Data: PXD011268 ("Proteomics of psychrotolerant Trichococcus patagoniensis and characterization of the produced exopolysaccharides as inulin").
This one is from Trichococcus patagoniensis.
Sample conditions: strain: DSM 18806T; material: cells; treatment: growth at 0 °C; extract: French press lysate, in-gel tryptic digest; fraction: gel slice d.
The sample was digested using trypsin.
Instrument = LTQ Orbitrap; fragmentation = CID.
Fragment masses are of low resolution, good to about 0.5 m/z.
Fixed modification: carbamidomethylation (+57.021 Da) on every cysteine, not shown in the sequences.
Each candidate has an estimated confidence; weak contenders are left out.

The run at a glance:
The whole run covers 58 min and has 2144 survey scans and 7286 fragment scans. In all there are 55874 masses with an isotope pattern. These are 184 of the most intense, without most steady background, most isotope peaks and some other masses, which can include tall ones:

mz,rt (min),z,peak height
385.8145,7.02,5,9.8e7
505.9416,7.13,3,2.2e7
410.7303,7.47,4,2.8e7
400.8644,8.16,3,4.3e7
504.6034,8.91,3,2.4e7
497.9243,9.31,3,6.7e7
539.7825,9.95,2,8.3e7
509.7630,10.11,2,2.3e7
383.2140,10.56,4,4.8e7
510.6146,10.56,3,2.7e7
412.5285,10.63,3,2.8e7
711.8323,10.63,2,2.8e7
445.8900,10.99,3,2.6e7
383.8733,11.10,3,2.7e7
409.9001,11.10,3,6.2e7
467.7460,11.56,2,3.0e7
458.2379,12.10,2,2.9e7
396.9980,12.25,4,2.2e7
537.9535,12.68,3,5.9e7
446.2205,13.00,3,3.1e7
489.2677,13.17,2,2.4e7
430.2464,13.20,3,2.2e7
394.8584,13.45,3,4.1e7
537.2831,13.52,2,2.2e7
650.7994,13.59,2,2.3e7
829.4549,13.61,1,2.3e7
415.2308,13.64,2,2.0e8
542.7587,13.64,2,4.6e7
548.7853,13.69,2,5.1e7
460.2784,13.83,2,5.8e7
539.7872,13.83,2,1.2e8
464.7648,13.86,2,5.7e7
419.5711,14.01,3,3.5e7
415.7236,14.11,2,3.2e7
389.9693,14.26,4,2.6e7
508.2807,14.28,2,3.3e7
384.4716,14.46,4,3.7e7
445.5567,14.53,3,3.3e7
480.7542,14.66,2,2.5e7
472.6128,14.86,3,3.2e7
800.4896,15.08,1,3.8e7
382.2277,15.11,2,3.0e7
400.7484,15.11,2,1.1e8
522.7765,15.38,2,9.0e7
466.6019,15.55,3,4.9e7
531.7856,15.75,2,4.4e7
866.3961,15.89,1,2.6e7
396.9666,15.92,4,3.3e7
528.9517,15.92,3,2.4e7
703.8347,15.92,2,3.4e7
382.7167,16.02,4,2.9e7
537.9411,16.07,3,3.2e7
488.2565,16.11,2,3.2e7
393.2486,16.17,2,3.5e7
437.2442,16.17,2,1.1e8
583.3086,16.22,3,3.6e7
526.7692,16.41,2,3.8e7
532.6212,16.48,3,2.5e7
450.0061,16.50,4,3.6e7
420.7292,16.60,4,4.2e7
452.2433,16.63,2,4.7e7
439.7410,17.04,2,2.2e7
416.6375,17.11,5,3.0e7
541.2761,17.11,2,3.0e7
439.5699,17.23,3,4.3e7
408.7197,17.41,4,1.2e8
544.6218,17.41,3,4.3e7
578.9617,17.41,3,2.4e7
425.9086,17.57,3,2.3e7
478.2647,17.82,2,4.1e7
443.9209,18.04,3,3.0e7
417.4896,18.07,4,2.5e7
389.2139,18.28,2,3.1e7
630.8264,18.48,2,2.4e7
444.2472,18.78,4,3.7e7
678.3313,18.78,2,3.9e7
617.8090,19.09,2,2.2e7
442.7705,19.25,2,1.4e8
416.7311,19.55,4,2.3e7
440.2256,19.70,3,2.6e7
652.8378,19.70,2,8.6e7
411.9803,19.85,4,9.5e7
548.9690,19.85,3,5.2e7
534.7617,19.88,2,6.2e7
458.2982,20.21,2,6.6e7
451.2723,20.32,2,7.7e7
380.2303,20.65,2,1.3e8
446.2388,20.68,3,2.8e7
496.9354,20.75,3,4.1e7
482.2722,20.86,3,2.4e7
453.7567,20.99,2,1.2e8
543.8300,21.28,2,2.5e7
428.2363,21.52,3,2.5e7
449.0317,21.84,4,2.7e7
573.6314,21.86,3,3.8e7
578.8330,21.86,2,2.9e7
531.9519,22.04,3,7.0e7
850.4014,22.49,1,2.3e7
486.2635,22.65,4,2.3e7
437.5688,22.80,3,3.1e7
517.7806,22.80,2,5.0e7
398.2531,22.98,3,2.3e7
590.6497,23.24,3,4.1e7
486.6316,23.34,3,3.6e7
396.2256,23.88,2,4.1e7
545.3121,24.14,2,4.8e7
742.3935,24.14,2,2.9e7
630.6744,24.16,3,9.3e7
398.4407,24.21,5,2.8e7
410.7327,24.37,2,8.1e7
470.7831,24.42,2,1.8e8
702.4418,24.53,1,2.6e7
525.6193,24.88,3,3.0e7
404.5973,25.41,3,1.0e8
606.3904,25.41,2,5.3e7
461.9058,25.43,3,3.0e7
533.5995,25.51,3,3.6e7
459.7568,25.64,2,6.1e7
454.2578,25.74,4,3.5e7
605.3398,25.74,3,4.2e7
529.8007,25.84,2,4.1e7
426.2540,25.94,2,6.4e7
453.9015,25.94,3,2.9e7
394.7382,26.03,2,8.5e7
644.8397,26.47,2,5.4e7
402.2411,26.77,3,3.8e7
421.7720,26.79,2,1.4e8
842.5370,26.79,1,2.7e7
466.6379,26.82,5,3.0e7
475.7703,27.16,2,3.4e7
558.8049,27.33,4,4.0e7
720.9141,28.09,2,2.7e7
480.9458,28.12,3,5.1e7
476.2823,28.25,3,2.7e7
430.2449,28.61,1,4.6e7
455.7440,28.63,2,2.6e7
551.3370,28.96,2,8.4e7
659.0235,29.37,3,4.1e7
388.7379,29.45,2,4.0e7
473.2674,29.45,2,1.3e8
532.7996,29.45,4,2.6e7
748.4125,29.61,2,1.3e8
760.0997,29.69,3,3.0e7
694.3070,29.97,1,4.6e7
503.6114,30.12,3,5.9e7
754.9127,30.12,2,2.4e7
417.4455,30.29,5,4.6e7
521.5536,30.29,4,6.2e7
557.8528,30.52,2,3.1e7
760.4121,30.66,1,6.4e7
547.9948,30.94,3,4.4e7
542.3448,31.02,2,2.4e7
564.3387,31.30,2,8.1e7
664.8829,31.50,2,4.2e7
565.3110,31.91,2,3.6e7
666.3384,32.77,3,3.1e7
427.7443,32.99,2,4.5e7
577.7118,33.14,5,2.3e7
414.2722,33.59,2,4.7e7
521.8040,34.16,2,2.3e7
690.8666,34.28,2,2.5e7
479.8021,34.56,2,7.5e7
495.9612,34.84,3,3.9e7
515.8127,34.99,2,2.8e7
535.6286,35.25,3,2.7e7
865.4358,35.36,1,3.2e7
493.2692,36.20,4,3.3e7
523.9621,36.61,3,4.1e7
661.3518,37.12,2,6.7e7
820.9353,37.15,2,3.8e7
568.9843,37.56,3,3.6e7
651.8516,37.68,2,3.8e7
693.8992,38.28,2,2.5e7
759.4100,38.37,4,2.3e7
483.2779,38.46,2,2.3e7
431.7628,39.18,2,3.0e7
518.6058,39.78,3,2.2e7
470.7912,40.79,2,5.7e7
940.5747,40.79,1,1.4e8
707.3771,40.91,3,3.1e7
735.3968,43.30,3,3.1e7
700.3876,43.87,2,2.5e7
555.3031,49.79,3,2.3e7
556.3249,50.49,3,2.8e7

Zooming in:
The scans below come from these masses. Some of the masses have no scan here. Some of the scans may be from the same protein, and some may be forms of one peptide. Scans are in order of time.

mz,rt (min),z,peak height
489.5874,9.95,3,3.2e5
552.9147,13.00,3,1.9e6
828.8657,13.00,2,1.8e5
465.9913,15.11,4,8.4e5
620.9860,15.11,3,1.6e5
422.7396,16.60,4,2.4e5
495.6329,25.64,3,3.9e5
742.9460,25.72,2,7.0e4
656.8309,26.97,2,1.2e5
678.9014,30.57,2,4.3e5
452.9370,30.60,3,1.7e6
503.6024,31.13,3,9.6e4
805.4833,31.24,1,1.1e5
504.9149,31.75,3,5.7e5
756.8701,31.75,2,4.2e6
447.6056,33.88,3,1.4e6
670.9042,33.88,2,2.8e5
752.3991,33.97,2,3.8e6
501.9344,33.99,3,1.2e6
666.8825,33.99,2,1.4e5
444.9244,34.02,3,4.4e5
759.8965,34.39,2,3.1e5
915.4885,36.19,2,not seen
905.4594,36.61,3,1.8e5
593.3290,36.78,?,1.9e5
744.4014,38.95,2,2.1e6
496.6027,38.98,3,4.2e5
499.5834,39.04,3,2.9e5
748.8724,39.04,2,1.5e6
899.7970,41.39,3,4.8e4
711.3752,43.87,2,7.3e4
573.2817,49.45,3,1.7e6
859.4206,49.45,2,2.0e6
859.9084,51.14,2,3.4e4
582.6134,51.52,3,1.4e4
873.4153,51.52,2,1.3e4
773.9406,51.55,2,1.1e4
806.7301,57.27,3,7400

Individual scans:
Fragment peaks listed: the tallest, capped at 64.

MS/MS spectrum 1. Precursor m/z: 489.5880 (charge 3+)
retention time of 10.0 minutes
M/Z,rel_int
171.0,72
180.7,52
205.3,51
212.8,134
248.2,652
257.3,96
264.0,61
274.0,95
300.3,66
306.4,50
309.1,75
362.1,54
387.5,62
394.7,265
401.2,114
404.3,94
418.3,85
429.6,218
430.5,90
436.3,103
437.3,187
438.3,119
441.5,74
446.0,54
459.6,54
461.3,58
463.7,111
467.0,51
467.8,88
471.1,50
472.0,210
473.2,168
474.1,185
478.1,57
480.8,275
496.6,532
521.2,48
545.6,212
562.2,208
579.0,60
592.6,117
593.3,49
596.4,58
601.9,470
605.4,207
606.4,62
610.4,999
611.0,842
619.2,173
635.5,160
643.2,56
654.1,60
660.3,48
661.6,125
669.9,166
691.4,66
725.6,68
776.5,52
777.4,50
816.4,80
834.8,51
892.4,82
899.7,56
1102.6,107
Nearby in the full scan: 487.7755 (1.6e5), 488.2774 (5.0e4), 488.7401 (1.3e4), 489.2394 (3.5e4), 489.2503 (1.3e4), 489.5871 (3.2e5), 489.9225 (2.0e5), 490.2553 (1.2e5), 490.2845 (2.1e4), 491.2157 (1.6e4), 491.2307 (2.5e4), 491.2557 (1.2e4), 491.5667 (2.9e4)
Peptide call: KQFEDKVAGTDTK [0.99]
Protein: PTS system cellobiose-specific IIB component (C8U37_12052, A0A2T5IDA5)
What each peak is:
mz,ion
248.2,y2
521.2,y5
691.4,y7
274.0,y8+++
467.8,y9++
669.9,y12++
257.3,b2
404.3,b3
776.5,b6
474.1,b8++
610.4,b11++

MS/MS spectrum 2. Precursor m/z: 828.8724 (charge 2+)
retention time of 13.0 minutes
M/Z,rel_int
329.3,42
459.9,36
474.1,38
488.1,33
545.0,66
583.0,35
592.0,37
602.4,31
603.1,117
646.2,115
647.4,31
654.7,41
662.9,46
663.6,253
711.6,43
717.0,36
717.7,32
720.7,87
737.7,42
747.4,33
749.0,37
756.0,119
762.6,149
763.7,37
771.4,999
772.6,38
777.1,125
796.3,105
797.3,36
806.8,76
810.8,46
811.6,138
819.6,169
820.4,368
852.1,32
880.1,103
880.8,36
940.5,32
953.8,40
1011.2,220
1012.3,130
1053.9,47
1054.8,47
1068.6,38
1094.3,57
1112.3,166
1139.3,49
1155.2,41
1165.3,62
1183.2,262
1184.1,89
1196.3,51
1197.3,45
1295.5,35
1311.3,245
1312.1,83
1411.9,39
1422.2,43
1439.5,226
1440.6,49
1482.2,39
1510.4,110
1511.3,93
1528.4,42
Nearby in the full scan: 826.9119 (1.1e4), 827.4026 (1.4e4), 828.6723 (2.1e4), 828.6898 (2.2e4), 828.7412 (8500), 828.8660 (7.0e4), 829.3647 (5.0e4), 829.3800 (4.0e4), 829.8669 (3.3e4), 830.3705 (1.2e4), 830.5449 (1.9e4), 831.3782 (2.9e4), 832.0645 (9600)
Peptide call: DTDRDNYMTAQQAK [0.99]
Protein: ATP-dependent Clp protease proteolytic subunit (clpP, A0A2T5IN87)
What each peak is:
mz,ion
474.1,y4
545.0,y5
646.2,y6
777.1,y7
663.6,y11++
720.7,y12++
771.4,y13++
488.1,b4
603.1,b5
717.0,b6
880.1,b7
1011.2,b8
1112.3,b9
1183.2,b10
1311.3,b11
1439.5,b12
1510.4,b13
1094.3,b9-H2O
1165.3,b10-H2O
459.9,a4
852.1,a7
819.6,prec-H2O++
1012.3,b8 isotope
1184.1,b10 isotope
1312.1,b11 isotope
1440.6,b12 isotope
1511.3,b13 isotope

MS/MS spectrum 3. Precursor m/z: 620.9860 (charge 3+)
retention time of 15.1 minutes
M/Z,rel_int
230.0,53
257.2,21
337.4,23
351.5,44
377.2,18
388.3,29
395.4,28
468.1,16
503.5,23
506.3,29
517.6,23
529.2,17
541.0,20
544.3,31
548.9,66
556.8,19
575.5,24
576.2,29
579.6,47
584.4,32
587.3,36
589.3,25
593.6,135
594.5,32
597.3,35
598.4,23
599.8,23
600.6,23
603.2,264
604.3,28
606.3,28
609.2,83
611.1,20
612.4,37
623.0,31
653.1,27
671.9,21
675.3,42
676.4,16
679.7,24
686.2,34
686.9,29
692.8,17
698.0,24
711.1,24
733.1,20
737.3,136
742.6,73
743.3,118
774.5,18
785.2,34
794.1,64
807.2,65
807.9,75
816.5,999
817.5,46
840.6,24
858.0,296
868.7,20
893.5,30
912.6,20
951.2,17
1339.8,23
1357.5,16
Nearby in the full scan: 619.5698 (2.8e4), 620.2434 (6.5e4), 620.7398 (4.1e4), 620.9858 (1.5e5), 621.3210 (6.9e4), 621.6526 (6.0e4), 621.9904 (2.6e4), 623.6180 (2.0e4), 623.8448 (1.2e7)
Peptide call: TQFNETTKHVGDDLKK [0.99]
Protein: Gas vesicle protein (C8U37_109117, A0A2T5IKJ0)
What each peak is:
mz,ion
388.3,y3
503.5,y4
675.3,y6
743.3,y13++
816.5,y14++
230.0,b2
377.2,b3
544.3,b9++
593.6,b10++
679.7,b12++
737.3,b13++
794.1,b14++
858.0,b15++
257.2,y2-H2O
603.2,b5-NH3
604.3,b5-NH3 isotope
676.4,y6 isotope

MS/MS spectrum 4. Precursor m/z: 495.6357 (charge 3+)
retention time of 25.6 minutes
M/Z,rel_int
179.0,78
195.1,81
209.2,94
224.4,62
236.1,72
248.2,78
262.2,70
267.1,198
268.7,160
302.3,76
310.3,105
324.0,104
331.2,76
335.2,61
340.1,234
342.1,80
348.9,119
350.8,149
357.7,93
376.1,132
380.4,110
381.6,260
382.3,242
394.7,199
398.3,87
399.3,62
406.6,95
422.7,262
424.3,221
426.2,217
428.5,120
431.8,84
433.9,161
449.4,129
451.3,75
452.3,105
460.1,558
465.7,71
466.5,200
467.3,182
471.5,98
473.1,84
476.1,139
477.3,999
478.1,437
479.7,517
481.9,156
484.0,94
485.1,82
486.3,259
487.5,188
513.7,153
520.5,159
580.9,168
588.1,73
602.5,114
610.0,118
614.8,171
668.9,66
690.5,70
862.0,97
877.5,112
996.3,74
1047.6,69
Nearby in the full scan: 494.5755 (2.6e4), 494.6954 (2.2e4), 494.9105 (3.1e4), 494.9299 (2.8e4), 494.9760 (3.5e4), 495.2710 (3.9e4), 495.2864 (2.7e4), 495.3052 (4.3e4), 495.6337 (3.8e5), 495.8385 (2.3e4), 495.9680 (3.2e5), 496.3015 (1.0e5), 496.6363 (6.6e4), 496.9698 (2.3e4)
Peptide call: KKIDVLM[Oxidation]LGPQVK [0.90]
Protein: PTS system cellobiose-specific IIB component (C8U37_12052, A0A2T5IDA5)
What each peak is:
mz,ion
236.1,y4++
394.7,y7++
451.3,y8++
614.8,y11++
422.7,b7++
479.7,b8++

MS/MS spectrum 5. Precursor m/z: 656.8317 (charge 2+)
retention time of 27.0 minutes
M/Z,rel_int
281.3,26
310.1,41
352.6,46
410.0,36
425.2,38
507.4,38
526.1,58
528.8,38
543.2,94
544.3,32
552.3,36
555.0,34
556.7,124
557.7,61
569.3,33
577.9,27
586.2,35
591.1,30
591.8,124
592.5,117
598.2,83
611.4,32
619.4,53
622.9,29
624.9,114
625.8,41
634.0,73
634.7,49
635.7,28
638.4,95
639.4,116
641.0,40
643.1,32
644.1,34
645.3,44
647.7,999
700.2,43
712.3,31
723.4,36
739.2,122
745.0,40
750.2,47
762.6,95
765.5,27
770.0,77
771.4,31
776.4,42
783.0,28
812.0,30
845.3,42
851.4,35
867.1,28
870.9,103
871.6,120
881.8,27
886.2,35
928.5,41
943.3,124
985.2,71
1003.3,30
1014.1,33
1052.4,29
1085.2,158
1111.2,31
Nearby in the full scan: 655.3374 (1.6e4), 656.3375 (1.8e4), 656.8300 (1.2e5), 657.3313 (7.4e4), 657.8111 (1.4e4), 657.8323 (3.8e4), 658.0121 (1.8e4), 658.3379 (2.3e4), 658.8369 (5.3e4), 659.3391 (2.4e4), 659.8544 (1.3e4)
Peptide call: QVAAGFNVTDYK [0.99]
Protein: Aldoketomutase (C8U37_105109, A0A2T5IN14)
What each peak is:
mz,ion
310.1,y2
425.2,y3
526.1,y4
739.2,y6
943.3,y8
1085.2,y10
543.2,y10++
1003.3,b10
410.0,b5-NH3
647.7,prec-H2O++

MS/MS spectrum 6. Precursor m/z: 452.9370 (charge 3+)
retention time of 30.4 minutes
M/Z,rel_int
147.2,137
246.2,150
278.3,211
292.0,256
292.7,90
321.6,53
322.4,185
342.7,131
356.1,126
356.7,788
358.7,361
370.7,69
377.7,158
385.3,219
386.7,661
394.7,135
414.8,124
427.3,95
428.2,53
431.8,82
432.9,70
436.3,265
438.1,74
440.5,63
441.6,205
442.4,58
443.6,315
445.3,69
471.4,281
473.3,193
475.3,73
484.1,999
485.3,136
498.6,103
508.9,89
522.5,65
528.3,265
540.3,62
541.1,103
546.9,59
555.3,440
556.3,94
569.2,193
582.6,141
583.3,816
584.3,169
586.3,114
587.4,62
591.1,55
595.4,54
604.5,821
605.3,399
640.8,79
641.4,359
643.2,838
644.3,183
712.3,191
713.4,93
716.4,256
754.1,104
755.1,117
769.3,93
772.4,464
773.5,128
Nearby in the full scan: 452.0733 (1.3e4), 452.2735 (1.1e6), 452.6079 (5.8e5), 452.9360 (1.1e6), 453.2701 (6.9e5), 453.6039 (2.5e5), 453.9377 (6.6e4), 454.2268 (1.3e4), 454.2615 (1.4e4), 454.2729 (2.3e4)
Peptide call: KIDVLM[Oxidation]LGPQVK [0.99]
Protein: PTS system cellobiose-specific IIB component (C8U37_12052, A0A2T5IDA5)
What each peak is:
mz,ion
147.2,y1
246.2,y2
471.4,y4
528.3,y5
641.4,y6
394.7,y7++
569.2,b5
716.4,b6
358.7,b6++
443.6,b8++
438.1,b4-H2O

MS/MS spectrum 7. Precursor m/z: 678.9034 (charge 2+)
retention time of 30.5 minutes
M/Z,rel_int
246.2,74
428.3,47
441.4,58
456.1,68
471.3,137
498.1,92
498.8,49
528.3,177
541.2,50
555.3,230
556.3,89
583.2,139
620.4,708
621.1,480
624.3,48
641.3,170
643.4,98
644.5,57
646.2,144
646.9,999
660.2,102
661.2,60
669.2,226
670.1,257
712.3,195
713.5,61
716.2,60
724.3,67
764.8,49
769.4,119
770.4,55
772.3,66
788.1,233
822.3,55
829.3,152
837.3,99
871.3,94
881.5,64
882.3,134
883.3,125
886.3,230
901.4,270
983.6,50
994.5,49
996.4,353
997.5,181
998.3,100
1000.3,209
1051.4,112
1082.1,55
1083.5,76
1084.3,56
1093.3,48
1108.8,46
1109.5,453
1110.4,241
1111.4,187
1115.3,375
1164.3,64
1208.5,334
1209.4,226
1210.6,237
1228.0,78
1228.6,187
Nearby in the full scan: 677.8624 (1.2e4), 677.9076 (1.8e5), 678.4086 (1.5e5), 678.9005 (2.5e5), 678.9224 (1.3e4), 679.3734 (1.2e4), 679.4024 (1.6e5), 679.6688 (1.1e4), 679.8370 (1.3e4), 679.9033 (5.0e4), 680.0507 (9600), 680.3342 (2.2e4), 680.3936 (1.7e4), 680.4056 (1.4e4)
Same neutral mass as scan 6, in a different charge state and at about the same time. The peaks in common include that scan's b6, y2, y4, y5 and y6.
Peptide call: KIDVLM[Oxidation]LGPQVK [0.99]
Protein: PTS system cellobiose-specific IIB component (C8U37_12052, A0A2T5IDA5)
What each peak is:
mz,ion
246.2,y2
471.3,y4
528.3,y5
641.3,y6
788.1,y7
901.4,y8
1000.3,y9
1115.3,y10
1228.6,y11
456.1,b4
716.2,b6
829.3,b7
886.3,b8
1210.6,b11
624.3,y6-NH3
428.3,a4
541.2,a5
1083.5,a10

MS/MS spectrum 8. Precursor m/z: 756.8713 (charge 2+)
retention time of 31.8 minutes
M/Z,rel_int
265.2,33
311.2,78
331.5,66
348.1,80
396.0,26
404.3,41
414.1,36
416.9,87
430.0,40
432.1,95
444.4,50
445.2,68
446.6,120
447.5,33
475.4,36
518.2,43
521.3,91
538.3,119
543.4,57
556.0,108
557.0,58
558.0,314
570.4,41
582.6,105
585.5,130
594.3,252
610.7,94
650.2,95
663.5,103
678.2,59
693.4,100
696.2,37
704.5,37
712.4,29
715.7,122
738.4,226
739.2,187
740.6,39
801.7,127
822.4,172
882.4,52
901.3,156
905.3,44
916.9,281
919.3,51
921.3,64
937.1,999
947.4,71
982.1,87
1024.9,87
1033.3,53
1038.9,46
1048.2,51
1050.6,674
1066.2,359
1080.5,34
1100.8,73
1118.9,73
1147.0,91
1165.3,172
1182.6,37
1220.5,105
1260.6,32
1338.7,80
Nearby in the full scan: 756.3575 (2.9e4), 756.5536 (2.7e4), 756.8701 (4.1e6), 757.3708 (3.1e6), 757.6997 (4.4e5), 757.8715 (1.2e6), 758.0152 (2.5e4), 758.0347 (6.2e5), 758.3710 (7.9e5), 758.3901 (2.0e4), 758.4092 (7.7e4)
Peptide call: EYGLIDEVM[Oxidation]VNSK [0.99]
Protein: ATP-dependent Clp protease proteolytic subunit (clpP, A0A2T5IN87)
What each peak is:
mz,ion
348.1,y3
594.3,y5
693.4,y6
822.4,y7
937.1,y8
1050.6,y9
582.6,y10++
1220.5,y11
610.7,y11++
1066.2,b9
1165.3,b10
1033.3,y9-NH3
445.2,b4-H2O
558.0,b5-H2O
901.3,b8-H2O
1048.2,b9-H2O
265.2,a2

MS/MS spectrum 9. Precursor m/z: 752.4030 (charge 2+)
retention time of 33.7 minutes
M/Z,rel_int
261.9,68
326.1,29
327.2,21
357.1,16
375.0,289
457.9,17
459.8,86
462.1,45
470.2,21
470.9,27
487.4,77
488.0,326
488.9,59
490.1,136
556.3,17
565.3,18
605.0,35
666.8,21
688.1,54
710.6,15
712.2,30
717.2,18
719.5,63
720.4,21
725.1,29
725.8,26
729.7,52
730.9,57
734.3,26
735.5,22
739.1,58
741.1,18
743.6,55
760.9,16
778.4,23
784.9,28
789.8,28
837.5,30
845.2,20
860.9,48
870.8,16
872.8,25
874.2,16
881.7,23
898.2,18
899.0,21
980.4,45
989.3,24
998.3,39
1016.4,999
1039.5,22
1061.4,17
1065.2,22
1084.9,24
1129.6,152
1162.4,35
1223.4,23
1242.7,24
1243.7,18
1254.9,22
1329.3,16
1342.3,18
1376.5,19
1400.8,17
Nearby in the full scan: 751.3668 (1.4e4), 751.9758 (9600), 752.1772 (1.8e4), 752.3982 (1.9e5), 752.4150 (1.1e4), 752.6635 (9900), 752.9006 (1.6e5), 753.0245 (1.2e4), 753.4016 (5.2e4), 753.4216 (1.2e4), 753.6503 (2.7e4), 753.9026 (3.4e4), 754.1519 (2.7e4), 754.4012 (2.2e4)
Peptide call: M[Oxidation]NLIPTVIEQSSR [0.99]
Protein: ATP-dependent Clp protease proteolytic subunit (clpP, A0A2T5IN87)
What each peak is:
mz,ion
1016.4,y9
1129.6,y10
375.0,b3
488.0,b4
998.3,y9-H2O
470.2,b4-H2O
488.9,b4 isotope

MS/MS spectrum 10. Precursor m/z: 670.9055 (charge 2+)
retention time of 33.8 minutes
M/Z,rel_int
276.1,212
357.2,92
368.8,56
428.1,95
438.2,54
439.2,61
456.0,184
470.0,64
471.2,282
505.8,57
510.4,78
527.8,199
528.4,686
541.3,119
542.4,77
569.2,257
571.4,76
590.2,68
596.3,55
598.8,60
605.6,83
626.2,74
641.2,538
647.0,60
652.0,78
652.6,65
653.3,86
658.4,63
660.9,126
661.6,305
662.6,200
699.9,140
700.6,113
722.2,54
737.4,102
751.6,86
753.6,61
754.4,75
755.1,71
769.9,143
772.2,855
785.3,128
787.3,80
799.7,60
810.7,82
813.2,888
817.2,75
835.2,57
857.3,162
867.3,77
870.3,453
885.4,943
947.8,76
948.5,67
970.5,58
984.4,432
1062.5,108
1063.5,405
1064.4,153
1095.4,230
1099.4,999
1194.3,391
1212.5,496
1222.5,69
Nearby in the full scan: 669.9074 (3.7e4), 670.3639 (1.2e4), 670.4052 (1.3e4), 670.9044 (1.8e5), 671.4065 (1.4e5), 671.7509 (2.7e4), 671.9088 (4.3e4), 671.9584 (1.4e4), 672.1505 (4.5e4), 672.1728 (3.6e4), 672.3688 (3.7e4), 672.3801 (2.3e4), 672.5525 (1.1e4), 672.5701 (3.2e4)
Compared with scan 6, the neutral mass is about 15.99 Da lighter. Recurring here: that scan's b5, y4 and y6.
Peptide call: KIDVLMLGPQVK [0.99]
Protein: PTS system cellobiose-specific IIB component (C8U37_12052, A0A2T5IDA5)
What each peak is:
mz,ion
471.2,y4
641.2,y6
772.2,y7
885.4,y8
984.4,y9
1099.4,y10
1212.5,y11
357.2,b3
456.0,b4
569.2,b5
813.2,b7
870.3,b8
1095.4,b10
1194.3,b11
755.1,y7-NH3
867.3,y8-H2O
438.2,b4-H2O
439.2,b4-NH3
428.1,a4
785.3,a7
541.3,a5 or y10-H2O++
661.6,prec-H2O++

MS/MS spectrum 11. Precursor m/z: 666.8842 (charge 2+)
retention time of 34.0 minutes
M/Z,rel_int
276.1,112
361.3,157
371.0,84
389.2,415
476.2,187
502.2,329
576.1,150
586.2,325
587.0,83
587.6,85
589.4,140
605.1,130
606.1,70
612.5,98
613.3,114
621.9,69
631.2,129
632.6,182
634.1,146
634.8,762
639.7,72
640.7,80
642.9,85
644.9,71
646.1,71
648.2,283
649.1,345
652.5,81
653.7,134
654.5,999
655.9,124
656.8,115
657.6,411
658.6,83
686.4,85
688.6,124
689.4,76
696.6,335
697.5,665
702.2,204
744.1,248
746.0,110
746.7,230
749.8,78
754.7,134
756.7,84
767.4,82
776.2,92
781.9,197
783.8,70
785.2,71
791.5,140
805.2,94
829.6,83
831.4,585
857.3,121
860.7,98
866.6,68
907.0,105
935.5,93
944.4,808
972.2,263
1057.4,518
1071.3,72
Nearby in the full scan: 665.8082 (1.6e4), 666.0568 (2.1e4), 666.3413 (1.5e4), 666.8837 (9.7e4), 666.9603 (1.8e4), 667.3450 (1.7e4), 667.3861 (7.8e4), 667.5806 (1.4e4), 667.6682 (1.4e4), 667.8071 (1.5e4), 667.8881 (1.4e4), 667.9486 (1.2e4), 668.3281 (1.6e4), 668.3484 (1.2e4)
Peptide call: M[Oxidation]KLIELIDVSR [0.99]
Protein: Putative hemin import ATP-binding protein HrtA (C8U37_1077, A0A2T5ILH9)
What each peak is:
mz,ion
476.2,y4
589.4,y5
702.2,y6
831.4,y7
944.4,y8
1057.4,y9
276.1,b2
389.2,b3
502.2,b4
631.2,b5
857.3,b7
371.0,b3-H2O
613.3,b5-H2O
361.3,y3 or a3
657.6,prec-H2O++

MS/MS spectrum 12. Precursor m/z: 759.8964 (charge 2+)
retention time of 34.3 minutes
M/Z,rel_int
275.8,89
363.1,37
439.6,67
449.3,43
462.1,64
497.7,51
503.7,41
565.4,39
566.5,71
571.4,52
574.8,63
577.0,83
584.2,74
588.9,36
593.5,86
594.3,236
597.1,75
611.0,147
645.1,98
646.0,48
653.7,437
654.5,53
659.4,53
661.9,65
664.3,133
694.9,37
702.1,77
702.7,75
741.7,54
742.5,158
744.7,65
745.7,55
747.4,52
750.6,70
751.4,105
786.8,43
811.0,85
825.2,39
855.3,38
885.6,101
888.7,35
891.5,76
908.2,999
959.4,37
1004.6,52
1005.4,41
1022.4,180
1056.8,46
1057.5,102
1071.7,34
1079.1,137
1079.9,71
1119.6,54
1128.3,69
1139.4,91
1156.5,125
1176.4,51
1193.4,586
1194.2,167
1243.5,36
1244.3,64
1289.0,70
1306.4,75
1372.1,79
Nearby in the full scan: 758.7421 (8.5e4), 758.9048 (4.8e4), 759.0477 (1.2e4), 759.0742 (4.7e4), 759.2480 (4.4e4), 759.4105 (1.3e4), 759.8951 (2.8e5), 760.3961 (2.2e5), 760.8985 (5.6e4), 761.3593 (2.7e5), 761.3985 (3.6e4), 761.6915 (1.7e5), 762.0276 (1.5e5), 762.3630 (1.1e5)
Peptide call: VLINGNPFSDVSEK [0.99]
Protein: Putative hemin import ATP-binding protein HrtA (C8U37_1077, A0A2T5ILH9)
What each peak is:
mz,ion
275.8,y2
363.1,y3
462.1,y4
577.0,y5
664.3,y6
811.0,y7
908.2,y8
1022.4,y9
1079.1,y10
1193.4,y11
597.1,y11++
1306.4,y12
653.7,y12++
611.0,b6
855.3,b8
1057.5,b10
1156.5,b11
1243.5,b12
1176.4,y11-NH3
594.3,b6-NH3
1139.4,b11-NH3

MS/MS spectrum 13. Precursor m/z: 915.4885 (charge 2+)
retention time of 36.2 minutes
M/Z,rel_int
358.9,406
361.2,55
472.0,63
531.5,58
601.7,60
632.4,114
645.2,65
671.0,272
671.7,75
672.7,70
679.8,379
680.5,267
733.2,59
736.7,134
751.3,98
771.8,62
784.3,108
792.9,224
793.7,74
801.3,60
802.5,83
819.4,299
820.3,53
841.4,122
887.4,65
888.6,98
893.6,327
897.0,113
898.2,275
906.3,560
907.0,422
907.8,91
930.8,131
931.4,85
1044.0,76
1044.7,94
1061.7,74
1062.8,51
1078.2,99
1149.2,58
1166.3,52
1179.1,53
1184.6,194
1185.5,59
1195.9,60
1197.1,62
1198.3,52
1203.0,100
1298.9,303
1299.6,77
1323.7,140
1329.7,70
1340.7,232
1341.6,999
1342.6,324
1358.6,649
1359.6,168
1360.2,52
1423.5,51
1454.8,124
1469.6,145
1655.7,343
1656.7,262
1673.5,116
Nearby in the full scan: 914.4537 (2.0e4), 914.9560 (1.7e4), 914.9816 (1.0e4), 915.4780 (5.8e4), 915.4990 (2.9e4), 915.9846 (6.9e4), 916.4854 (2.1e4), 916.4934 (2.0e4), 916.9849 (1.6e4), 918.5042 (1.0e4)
Peptide call: MNLIPTVIEQSSRGER [0.90]
Protein: ATP-dependent Clp protease proteolytic subunit (clpP, A0A2T5IN87)
What each peak is:
mz,ion
361.2,y3
1358.6,y12
679.8,y12++
792.9,y14++
358.9,b3
472.0,b4
1469.6,b13
1655.7,b15
801.3,y7-H2O
751.3,b7-H2O
819.4,y7 or b15-H2O++
906.3,prec-H2O++
1359.6,y12 isotope
1656.7,b15 isotope

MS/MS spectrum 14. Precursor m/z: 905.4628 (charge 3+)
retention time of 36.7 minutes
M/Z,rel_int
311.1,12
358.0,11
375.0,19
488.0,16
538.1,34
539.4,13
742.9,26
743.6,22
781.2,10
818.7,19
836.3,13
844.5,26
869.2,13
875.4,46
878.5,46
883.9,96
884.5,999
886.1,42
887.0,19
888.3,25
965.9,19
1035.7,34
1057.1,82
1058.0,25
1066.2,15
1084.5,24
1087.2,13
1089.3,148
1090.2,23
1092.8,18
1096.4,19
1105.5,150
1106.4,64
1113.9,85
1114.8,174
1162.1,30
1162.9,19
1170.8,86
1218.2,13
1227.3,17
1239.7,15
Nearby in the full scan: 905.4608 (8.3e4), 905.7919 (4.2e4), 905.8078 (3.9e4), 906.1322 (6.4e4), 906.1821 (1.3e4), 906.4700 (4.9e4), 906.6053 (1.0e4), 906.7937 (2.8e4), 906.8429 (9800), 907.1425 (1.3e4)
Peptide call: M[Oxidation]NLIPTVIEQSSRGERAYDIYSR [0.90]
Protein: ATP-dependent Clp protease proteolytic subunit (clpP, A0A2T5IN87)
What each peak is:
mz,ion
538.1,y4
844.5,y14++
1113.9,y19++
1170.8,y20++
743.6,b13++
1089.3,b19++
1105.5,y19-NH3++ or y19-H2O++

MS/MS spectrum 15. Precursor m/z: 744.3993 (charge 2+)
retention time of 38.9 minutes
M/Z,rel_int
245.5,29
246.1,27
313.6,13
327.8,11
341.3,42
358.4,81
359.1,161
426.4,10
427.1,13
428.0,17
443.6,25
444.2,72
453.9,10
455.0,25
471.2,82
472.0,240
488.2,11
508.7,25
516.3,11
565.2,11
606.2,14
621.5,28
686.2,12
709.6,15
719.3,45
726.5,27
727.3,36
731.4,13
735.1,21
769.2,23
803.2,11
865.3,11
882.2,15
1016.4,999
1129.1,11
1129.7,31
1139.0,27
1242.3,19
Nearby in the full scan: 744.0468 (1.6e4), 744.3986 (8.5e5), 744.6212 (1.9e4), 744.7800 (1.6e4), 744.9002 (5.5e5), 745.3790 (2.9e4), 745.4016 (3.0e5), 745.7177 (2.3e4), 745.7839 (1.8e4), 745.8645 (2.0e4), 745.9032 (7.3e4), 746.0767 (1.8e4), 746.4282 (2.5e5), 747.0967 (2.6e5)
Relative to scan 9, this peptide measures about 16.01 Da lighter. Shared peaks include that scan's y9 and y10. Shifted by that mass: scan 9's b3 to 359.1, b4 to 472.0.
Peptide call: MNLIPTVIEQSSR [0.90]
Protein: ATP-dependent Clp protease proteolytic subunit (clpP, A0A2T5IN87)
What each peak is:
mz,ion
719.3,y6
1016.4,y9
508.7,y9++
1129.7,y10
246.1,b2
359.1,b3
472.0,b4
769.2,b7
455.0,b4-NH3
444.2,a4

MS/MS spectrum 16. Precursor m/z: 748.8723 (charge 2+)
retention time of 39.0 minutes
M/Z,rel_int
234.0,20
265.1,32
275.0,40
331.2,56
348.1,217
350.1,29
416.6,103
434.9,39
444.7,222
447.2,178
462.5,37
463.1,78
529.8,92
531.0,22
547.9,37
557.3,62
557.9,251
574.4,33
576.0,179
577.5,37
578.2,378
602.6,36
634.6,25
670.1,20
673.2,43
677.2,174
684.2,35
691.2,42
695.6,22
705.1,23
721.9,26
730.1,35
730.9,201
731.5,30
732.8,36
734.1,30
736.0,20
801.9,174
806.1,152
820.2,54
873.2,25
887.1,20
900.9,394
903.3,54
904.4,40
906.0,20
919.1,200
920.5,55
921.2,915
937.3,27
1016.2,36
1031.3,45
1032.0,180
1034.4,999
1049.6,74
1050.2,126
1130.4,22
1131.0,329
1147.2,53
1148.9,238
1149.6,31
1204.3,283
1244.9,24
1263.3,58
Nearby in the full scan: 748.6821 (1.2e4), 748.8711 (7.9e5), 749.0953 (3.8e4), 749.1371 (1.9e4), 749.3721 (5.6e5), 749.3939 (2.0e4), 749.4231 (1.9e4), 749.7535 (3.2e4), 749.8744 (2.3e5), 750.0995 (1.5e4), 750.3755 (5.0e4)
Relative to scan 8, this peptide measures about 16.00 Da lighter. Shared peaks include that scan's y3. Moved by the same mass: scan 8's b9 to 1050.2, y5 to 578.2, y6 to 677.2, y7 to 806.1, y8 to 921.2.
Peptide call: EYGLIDEVMVNSK [0.99]
Protein: ATP-dependent Clp protease proteolytic subunit (clpP, A0A2T5IN87)
What each peak is:
mz,ion
234.0,y2
348.1,y3
447.2,y4
578.2,y5
677.2,y6
806.1,y7
921.2,y8
1034.4,y9
574.4,y10++
1204.3,y11
684.2,y12++
350.1,b3
463.1,b4
576.0,b5
691.2,b6
820.2,b7
919.1,b8
1050.2,b9
1263.3,b11
903.3,y8-H2O
1016.2,y9-H2O
1130.4,y10-NH3
275.0,b2-H2O
557.9,b5-H2O
673.2,b6-H2O
265.1,a2

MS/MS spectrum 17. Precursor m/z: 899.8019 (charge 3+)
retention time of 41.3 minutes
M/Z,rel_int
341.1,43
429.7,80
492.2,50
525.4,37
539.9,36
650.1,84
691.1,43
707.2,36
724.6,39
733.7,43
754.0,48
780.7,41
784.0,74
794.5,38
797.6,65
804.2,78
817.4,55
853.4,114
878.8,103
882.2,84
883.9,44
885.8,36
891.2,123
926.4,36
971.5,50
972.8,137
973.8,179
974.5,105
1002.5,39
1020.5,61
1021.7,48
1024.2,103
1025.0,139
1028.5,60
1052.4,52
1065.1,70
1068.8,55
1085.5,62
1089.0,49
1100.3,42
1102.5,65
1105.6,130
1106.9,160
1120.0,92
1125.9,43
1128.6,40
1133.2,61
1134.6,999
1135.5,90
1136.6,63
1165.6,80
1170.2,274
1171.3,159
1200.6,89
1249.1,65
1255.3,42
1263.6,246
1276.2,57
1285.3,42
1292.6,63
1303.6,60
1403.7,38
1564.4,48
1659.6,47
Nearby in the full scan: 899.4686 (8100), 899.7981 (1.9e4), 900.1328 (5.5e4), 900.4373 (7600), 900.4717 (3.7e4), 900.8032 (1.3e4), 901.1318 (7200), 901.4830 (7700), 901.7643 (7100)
Peptide call: TADAAGYTGVILGEGSVDLYNDKVLR [0.90]
Protein: TrmH family RNA methyltransferase (C8U37_109137, A0A2T5IKM4)
What each peak is:
mz,ion
973.8,y18++
1025.0,y19++
1134.6,y21++
1170.2,y22++
1263.6,y24++
650.1,b7
1303.6,y11-H2O
341.1,b4-H2O
1105.6,y20++ or a12

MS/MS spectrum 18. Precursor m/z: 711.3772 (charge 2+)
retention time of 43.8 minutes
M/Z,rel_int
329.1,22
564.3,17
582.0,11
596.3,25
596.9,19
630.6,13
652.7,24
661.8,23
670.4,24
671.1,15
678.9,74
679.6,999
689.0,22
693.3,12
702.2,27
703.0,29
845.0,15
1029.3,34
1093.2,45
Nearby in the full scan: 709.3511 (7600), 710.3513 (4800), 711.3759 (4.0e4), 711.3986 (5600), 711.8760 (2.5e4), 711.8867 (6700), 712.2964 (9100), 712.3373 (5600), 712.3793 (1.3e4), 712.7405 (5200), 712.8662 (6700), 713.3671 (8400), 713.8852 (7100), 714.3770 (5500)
Peptide call: no reliable match

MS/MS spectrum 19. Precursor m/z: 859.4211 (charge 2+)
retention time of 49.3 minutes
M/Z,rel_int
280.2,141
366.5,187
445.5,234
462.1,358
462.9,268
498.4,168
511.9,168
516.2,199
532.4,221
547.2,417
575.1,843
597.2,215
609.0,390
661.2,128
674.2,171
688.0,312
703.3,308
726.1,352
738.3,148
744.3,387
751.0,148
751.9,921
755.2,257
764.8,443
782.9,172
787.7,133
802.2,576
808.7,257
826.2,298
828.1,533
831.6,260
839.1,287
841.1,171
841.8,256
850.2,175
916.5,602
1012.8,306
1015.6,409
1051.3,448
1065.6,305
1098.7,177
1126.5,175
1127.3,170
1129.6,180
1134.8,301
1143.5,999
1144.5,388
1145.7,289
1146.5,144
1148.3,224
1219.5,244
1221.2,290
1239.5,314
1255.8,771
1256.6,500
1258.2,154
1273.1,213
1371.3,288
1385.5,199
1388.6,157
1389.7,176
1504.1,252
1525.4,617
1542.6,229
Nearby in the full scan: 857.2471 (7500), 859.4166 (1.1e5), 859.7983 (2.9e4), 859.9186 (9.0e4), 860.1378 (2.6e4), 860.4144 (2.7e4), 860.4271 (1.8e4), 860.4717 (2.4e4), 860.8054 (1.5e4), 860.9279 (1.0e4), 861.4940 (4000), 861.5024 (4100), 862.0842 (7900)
Peptide call: DDITEEVNNLLDTAR [0.99]
Protein: Gas vesicle protein (C8U37_109117, A0A2T5IKJ0)
What each peak is:
mz,ion
462.1,y4
575.1,y5
916.5,y8
1015.6,y9
1144.5,y10
744.3,y13++
703.3,b6
1143.5,b10
1256.6,b11
1371.3,b12
688.0,y12++ or y6
802.2,y7 or b7
1126.5,b10-NH3 or y10-H2O
850.2,prec-H2O++
1145.7,y10 isotope

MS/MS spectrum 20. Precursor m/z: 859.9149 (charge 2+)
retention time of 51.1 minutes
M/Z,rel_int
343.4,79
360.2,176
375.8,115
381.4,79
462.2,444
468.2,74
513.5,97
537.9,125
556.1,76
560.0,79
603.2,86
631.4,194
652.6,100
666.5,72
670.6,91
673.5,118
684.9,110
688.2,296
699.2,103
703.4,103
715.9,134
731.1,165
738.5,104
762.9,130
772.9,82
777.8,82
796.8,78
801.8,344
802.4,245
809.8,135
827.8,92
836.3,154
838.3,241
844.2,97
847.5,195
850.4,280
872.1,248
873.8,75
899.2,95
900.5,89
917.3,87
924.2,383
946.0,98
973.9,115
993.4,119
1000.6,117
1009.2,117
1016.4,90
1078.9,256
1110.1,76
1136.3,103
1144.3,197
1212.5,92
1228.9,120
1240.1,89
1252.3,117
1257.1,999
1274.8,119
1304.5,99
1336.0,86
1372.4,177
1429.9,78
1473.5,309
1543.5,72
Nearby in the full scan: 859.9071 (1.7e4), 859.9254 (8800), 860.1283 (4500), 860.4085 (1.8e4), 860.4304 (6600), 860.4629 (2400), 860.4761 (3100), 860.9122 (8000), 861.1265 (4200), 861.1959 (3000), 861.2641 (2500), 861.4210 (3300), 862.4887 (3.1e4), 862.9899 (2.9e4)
Peptide call: DDITEEVNN[Deamidated]LLDTAR [0.55]; or DDITEEVN[Deamidated]NLLDTAR [0.45]
These differ only in where the modification sits.
Protein: Gas vesicle protein (C8U37_109117, A0A2T5IKJ0)
What each peak is (best match):
mz,ion
462.2,y4
688.2,y6
917.3,y8
1016.4,y9
1144.3,b10
1257.1,b11
1372.4,b12
1473.5,b13
556.1,b5-H2O
684.9,b6-H2O
802.4,y14++ or b7
899.2,b8-NH3 or y8-H2O

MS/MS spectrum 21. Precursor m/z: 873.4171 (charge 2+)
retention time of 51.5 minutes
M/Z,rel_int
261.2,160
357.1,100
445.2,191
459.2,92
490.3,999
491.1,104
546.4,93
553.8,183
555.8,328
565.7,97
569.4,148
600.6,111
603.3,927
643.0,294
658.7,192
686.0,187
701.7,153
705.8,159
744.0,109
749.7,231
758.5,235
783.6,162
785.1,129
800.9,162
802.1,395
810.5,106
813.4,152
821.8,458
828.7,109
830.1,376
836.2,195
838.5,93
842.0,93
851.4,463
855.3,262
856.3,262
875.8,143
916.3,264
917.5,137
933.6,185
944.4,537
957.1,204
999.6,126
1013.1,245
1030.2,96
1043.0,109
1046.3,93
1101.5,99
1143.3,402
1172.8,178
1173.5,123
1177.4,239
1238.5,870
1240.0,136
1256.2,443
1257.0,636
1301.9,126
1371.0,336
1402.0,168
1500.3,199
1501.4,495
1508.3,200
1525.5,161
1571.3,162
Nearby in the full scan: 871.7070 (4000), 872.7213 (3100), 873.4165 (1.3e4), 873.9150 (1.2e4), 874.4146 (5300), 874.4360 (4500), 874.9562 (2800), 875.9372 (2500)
Against scan 19, the neutral mass is about 27.99 Da heavier. Shared peaks include scan 19's b10 and b11. Shifted by that mass, divided by the ion's charge: scan 19's y4 to 490.3, y5 to 603.3, y8 to 944.4, y13++ to 758.5.
Peptide call: DDITEEVNNLLDT[Formyl]AR [0.85]
Protein: Gas vesicle protein (C8U37_109117, A0A2T5IKJ0)
What each peak is:
mz,ion
490.3,y4
603.3,y5
830.1,y7
944.4,y8
701.7,y12++
758.5,y13++
445.2,b4
802.1,b7
916.3,b8
1030.2,b9
1143.3,b10
1256.2,b11
1500.3,b13
357.1,y3-H2O
1013.1,b9-NH3
1238.5,b11-H2O
491.1,y4 isotope

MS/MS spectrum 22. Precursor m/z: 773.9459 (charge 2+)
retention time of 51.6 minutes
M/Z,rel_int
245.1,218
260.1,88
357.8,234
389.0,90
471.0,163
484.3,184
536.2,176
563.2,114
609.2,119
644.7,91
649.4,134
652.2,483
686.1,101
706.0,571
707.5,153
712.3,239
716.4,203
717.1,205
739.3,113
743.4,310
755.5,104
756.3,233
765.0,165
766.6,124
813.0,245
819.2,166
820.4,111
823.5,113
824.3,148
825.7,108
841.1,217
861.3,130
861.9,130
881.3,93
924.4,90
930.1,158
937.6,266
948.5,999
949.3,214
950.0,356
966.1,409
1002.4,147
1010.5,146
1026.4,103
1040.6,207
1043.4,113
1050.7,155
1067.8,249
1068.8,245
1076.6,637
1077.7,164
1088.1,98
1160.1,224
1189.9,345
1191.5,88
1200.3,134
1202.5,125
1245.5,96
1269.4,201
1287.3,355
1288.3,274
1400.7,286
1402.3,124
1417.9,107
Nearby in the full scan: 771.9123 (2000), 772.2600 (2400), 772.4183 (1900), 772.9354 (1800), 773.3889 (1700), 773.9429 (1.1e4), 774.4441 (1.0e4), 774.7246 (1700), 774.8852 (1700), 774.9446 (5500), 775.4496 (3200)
Peptide call: DELLKELGIFELK [0.99]
Protein: Putative hemin import ATP-binding protein HrtA (C8U37_1077, A0A2T5ILH9)
What each peak is:
mz,ion
260.1,y2
389.0,y3
536.2,y4
649.4,y5
706.0,y6
948.5,y8
1076.6,y9
1189.9,y10
652.2,y11++
716.4,y12++
245.1,b2
471.0,b4
1287.3,b11
1400.7,b12
823.5,b7-H2O
824.3,b7-NH3
765.0,prec-H2O++
949.3,y8 isotope
1077.7,y9 isotope
1288.3,b11 isotope

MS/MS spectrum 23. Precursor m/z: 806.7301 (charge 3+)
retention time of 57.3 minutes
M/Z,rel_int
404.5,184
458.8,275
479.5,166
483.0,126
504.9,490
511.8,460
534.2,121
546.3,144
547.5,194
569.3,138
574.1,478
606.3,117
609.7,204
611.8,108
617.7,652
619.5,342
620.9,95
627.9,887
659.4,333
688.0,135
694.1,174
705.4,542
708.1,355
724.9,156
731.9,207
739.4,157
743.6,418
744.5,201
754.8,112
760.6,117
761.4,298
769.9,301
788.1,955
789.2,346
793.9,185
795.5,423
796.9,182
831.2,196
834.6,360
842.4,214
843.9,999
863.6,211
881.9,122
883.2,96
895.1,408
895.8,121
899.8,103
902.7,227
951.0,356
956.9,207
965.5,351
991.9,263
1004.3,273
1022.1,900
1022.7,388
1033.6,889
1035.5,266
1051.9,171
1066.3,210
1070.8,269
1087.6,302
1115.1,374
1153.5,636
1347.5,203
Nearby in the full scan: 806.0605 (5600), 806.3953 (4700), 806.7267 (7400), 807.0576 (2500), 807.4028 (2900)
Peptide call: ADVQTIAMGM[Oxidation]AASMGSFLLTAGEK picked at isotope +2 [0.70]; or ADVQTIAM[Oxidation]GMAASMGSFLLTAGEK picked at isotope +2 [0.20]
These differ only in where the modification sits.
Protein: ATP-dependent Clp protease proteolytic subunit (clpP, A0A2T5IN87)
What each peak is (best match):
mz,ion
504.9,y5
965.5,y9
511.8,y10++
1153.5,y11
620.9,y12++
793.9,y16++
895.1,y18++
951.0,y19++
1066.3,y21++
769.9,b16++
899.8,b18++
1070.8,b22++
1004.3,y10-H2O
611.8,y12-H2O++
1033.6,b21-H2O++

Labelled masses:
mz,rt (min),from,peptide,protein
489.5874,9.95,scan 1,KQFEDKVAGTDTK,PTS system cellobiose-specific IIB component (A0A2T5IDA5)
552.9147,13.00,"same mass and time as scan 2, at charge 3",DTDRDNYMTAQQAK,clpP
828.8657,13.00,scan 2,DTDRDNYMTAQQAK,clpP
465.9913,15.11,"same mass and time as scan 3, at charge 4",TQFNETTKHVGDDLKK,Gas vesicle protein (A0A2T5IKJ0)
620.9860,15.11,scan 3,TQFNETTKHVGDDLKK,Gas vesicle protein (A0A2T5IKJ0)
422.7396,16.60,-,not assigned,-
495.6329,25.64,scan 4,KKIDVLM[Oxidation]LGPQVK,PTS system cellobiose-specific IIB component (A0A2T5IDA5)
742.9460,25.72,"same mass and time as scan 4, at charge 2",KKIDVLM[Oxidation]LGPQVK,PTS system cellobiose-specific IIB component (A0A2T5IDA5)
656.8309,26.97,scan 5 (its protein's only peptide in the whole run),QVAAGFNVTDYK,Aldoketomutase (A0A2T5IN14) (rests on one peptide)
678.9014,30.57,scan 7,KIDVLM[Oxidation]LGPQVK,PTS system cellobiose-specific IIB component (A0A2T5IDA5)
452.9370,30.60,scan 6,KIDVLM[Oxidation]LGPQVK,PTS system cellobiose-specific IIB component (A0A2T5IDA5)
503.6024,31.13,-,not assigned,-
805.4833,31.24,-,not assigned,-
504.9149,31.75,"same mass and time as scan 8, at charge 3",EYGLIDEVM[Oxidation]VNSK,clpP
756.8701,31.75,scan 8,EYGLIDEVM[Oxidation]VNSK,clpP
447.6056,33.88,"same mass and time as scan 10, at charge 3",KIDVLMLGPQVK,PTS system cellobiose-specific IIB component (A0A2T5IDA5)
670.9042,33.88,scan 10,KIDVLMLGPQVK,PTS system cellobiose-specific IIB component (A0A2T5IDA5)
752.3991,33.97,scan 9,M[Oxidation]NLIPTVIEQSSR,clpP
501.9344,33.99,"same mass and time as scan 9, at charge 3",M[Oxidation]NLIPTVIEQSSR,clpP
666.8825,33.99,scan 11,M[Oxidation]KLIELIDVSR,Putative hemin import ATP-binding protein HrtA (A0A2T5ILH9)
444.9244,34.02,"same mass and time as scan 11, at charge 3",M[Oxidation]KLIELIDVSR,Putative hemin import ATP-binding protein HrtA (A0A2T5ILH9)
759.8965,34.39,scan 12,VLINGNPFSDVSEK,Putative hemin import ATP-binding protein HrtA (A0A2T5ILH9)
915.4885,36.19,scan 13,MNLIPTVIEQSSRGER,clpP
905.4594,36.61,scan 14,M[Oxidation]NLIPTVIEQSSRGERAYDIYSR,clpP
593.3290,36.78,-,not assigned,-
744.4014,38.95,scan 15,MNLIPTVIEQSSR,clpP
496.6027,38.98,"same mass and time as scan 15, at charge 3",MNLIPTVIEQSSR,clpP
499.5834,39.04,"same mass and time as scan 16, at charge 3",EYGLIDEVMVNSK,clpP
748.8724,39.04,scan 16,EYGLIDEVMVNSK,clpP
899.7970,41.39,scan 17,TADAAGYTGVILGEGSVDLYNDKVLR,TrmH family RNA methyltransferase (A0A2T5IKM4)
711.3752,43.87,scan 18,not assigned,-
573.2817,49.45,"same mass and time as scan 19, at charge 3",DDITEEVNNLLDTAR,Gas vesicle protein (A0A2T5IKJ0)
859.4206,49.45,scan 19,DDITEEVNNLLDTAR,Gas vesicle protein (A0A2T5IKJ0)
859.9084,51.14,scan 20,DDITEEVNN[Deamidated]LLDTAR (site uncertain),Gas vesicle protein (A0A2T5IKJ0)
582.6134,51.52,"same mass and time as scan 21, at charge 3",DDITEEVNNLLDT[Formyl]AR,Gas vesicle protein (A0A2T5IKJ0)
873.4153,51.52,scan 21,DDITEEVNNLLDT[Formyl]AR,Gas vesicle protein (A0A2T5IKJ0)
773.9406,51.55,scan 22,DELLKELGIFELK,Putative hemin import ATP-binding protein HrtA (A0A2T5ILH9)
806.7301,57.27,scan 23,ADVQTIAMGM[Oxidation]AASMGSFLLTAGEK picked at isotope +2 (site uncertain),clpP

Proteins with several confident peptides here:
- Scans 1, 4, 6, 7 and 10: 3 peptides of PTS system cellobiose-specific IIB component (C8U37_12052, A0A2T5IDA5). These scans cover residues 51-63 and 67-79 of its 106 residues.
- Scans 2, 8, 9, 13, 14, 15, 16 and 23: 6 peptides of ATP-dependent Clp protease proteolytic subunit (clpP, A0A2T5IN87). These scans cover residues 1-23, 86-109 and 168-194 of its 197 residues.
- Scans 3, 19, 20 and 21: 2 peptides of Gas vesicle protein (C8U37_109117, A0A2T5IKJ0). These scans cover residues 36-50 and 87-102 of its 154 residues.
- Scans 11, 12 and 22: 3 peptides of Putative hemin import ATP-binding protein HrtA (C8U37_1077, A0A2T5ILH9). These scans cover residues 1-11, 64-77 and 123-135 of its 225 residues.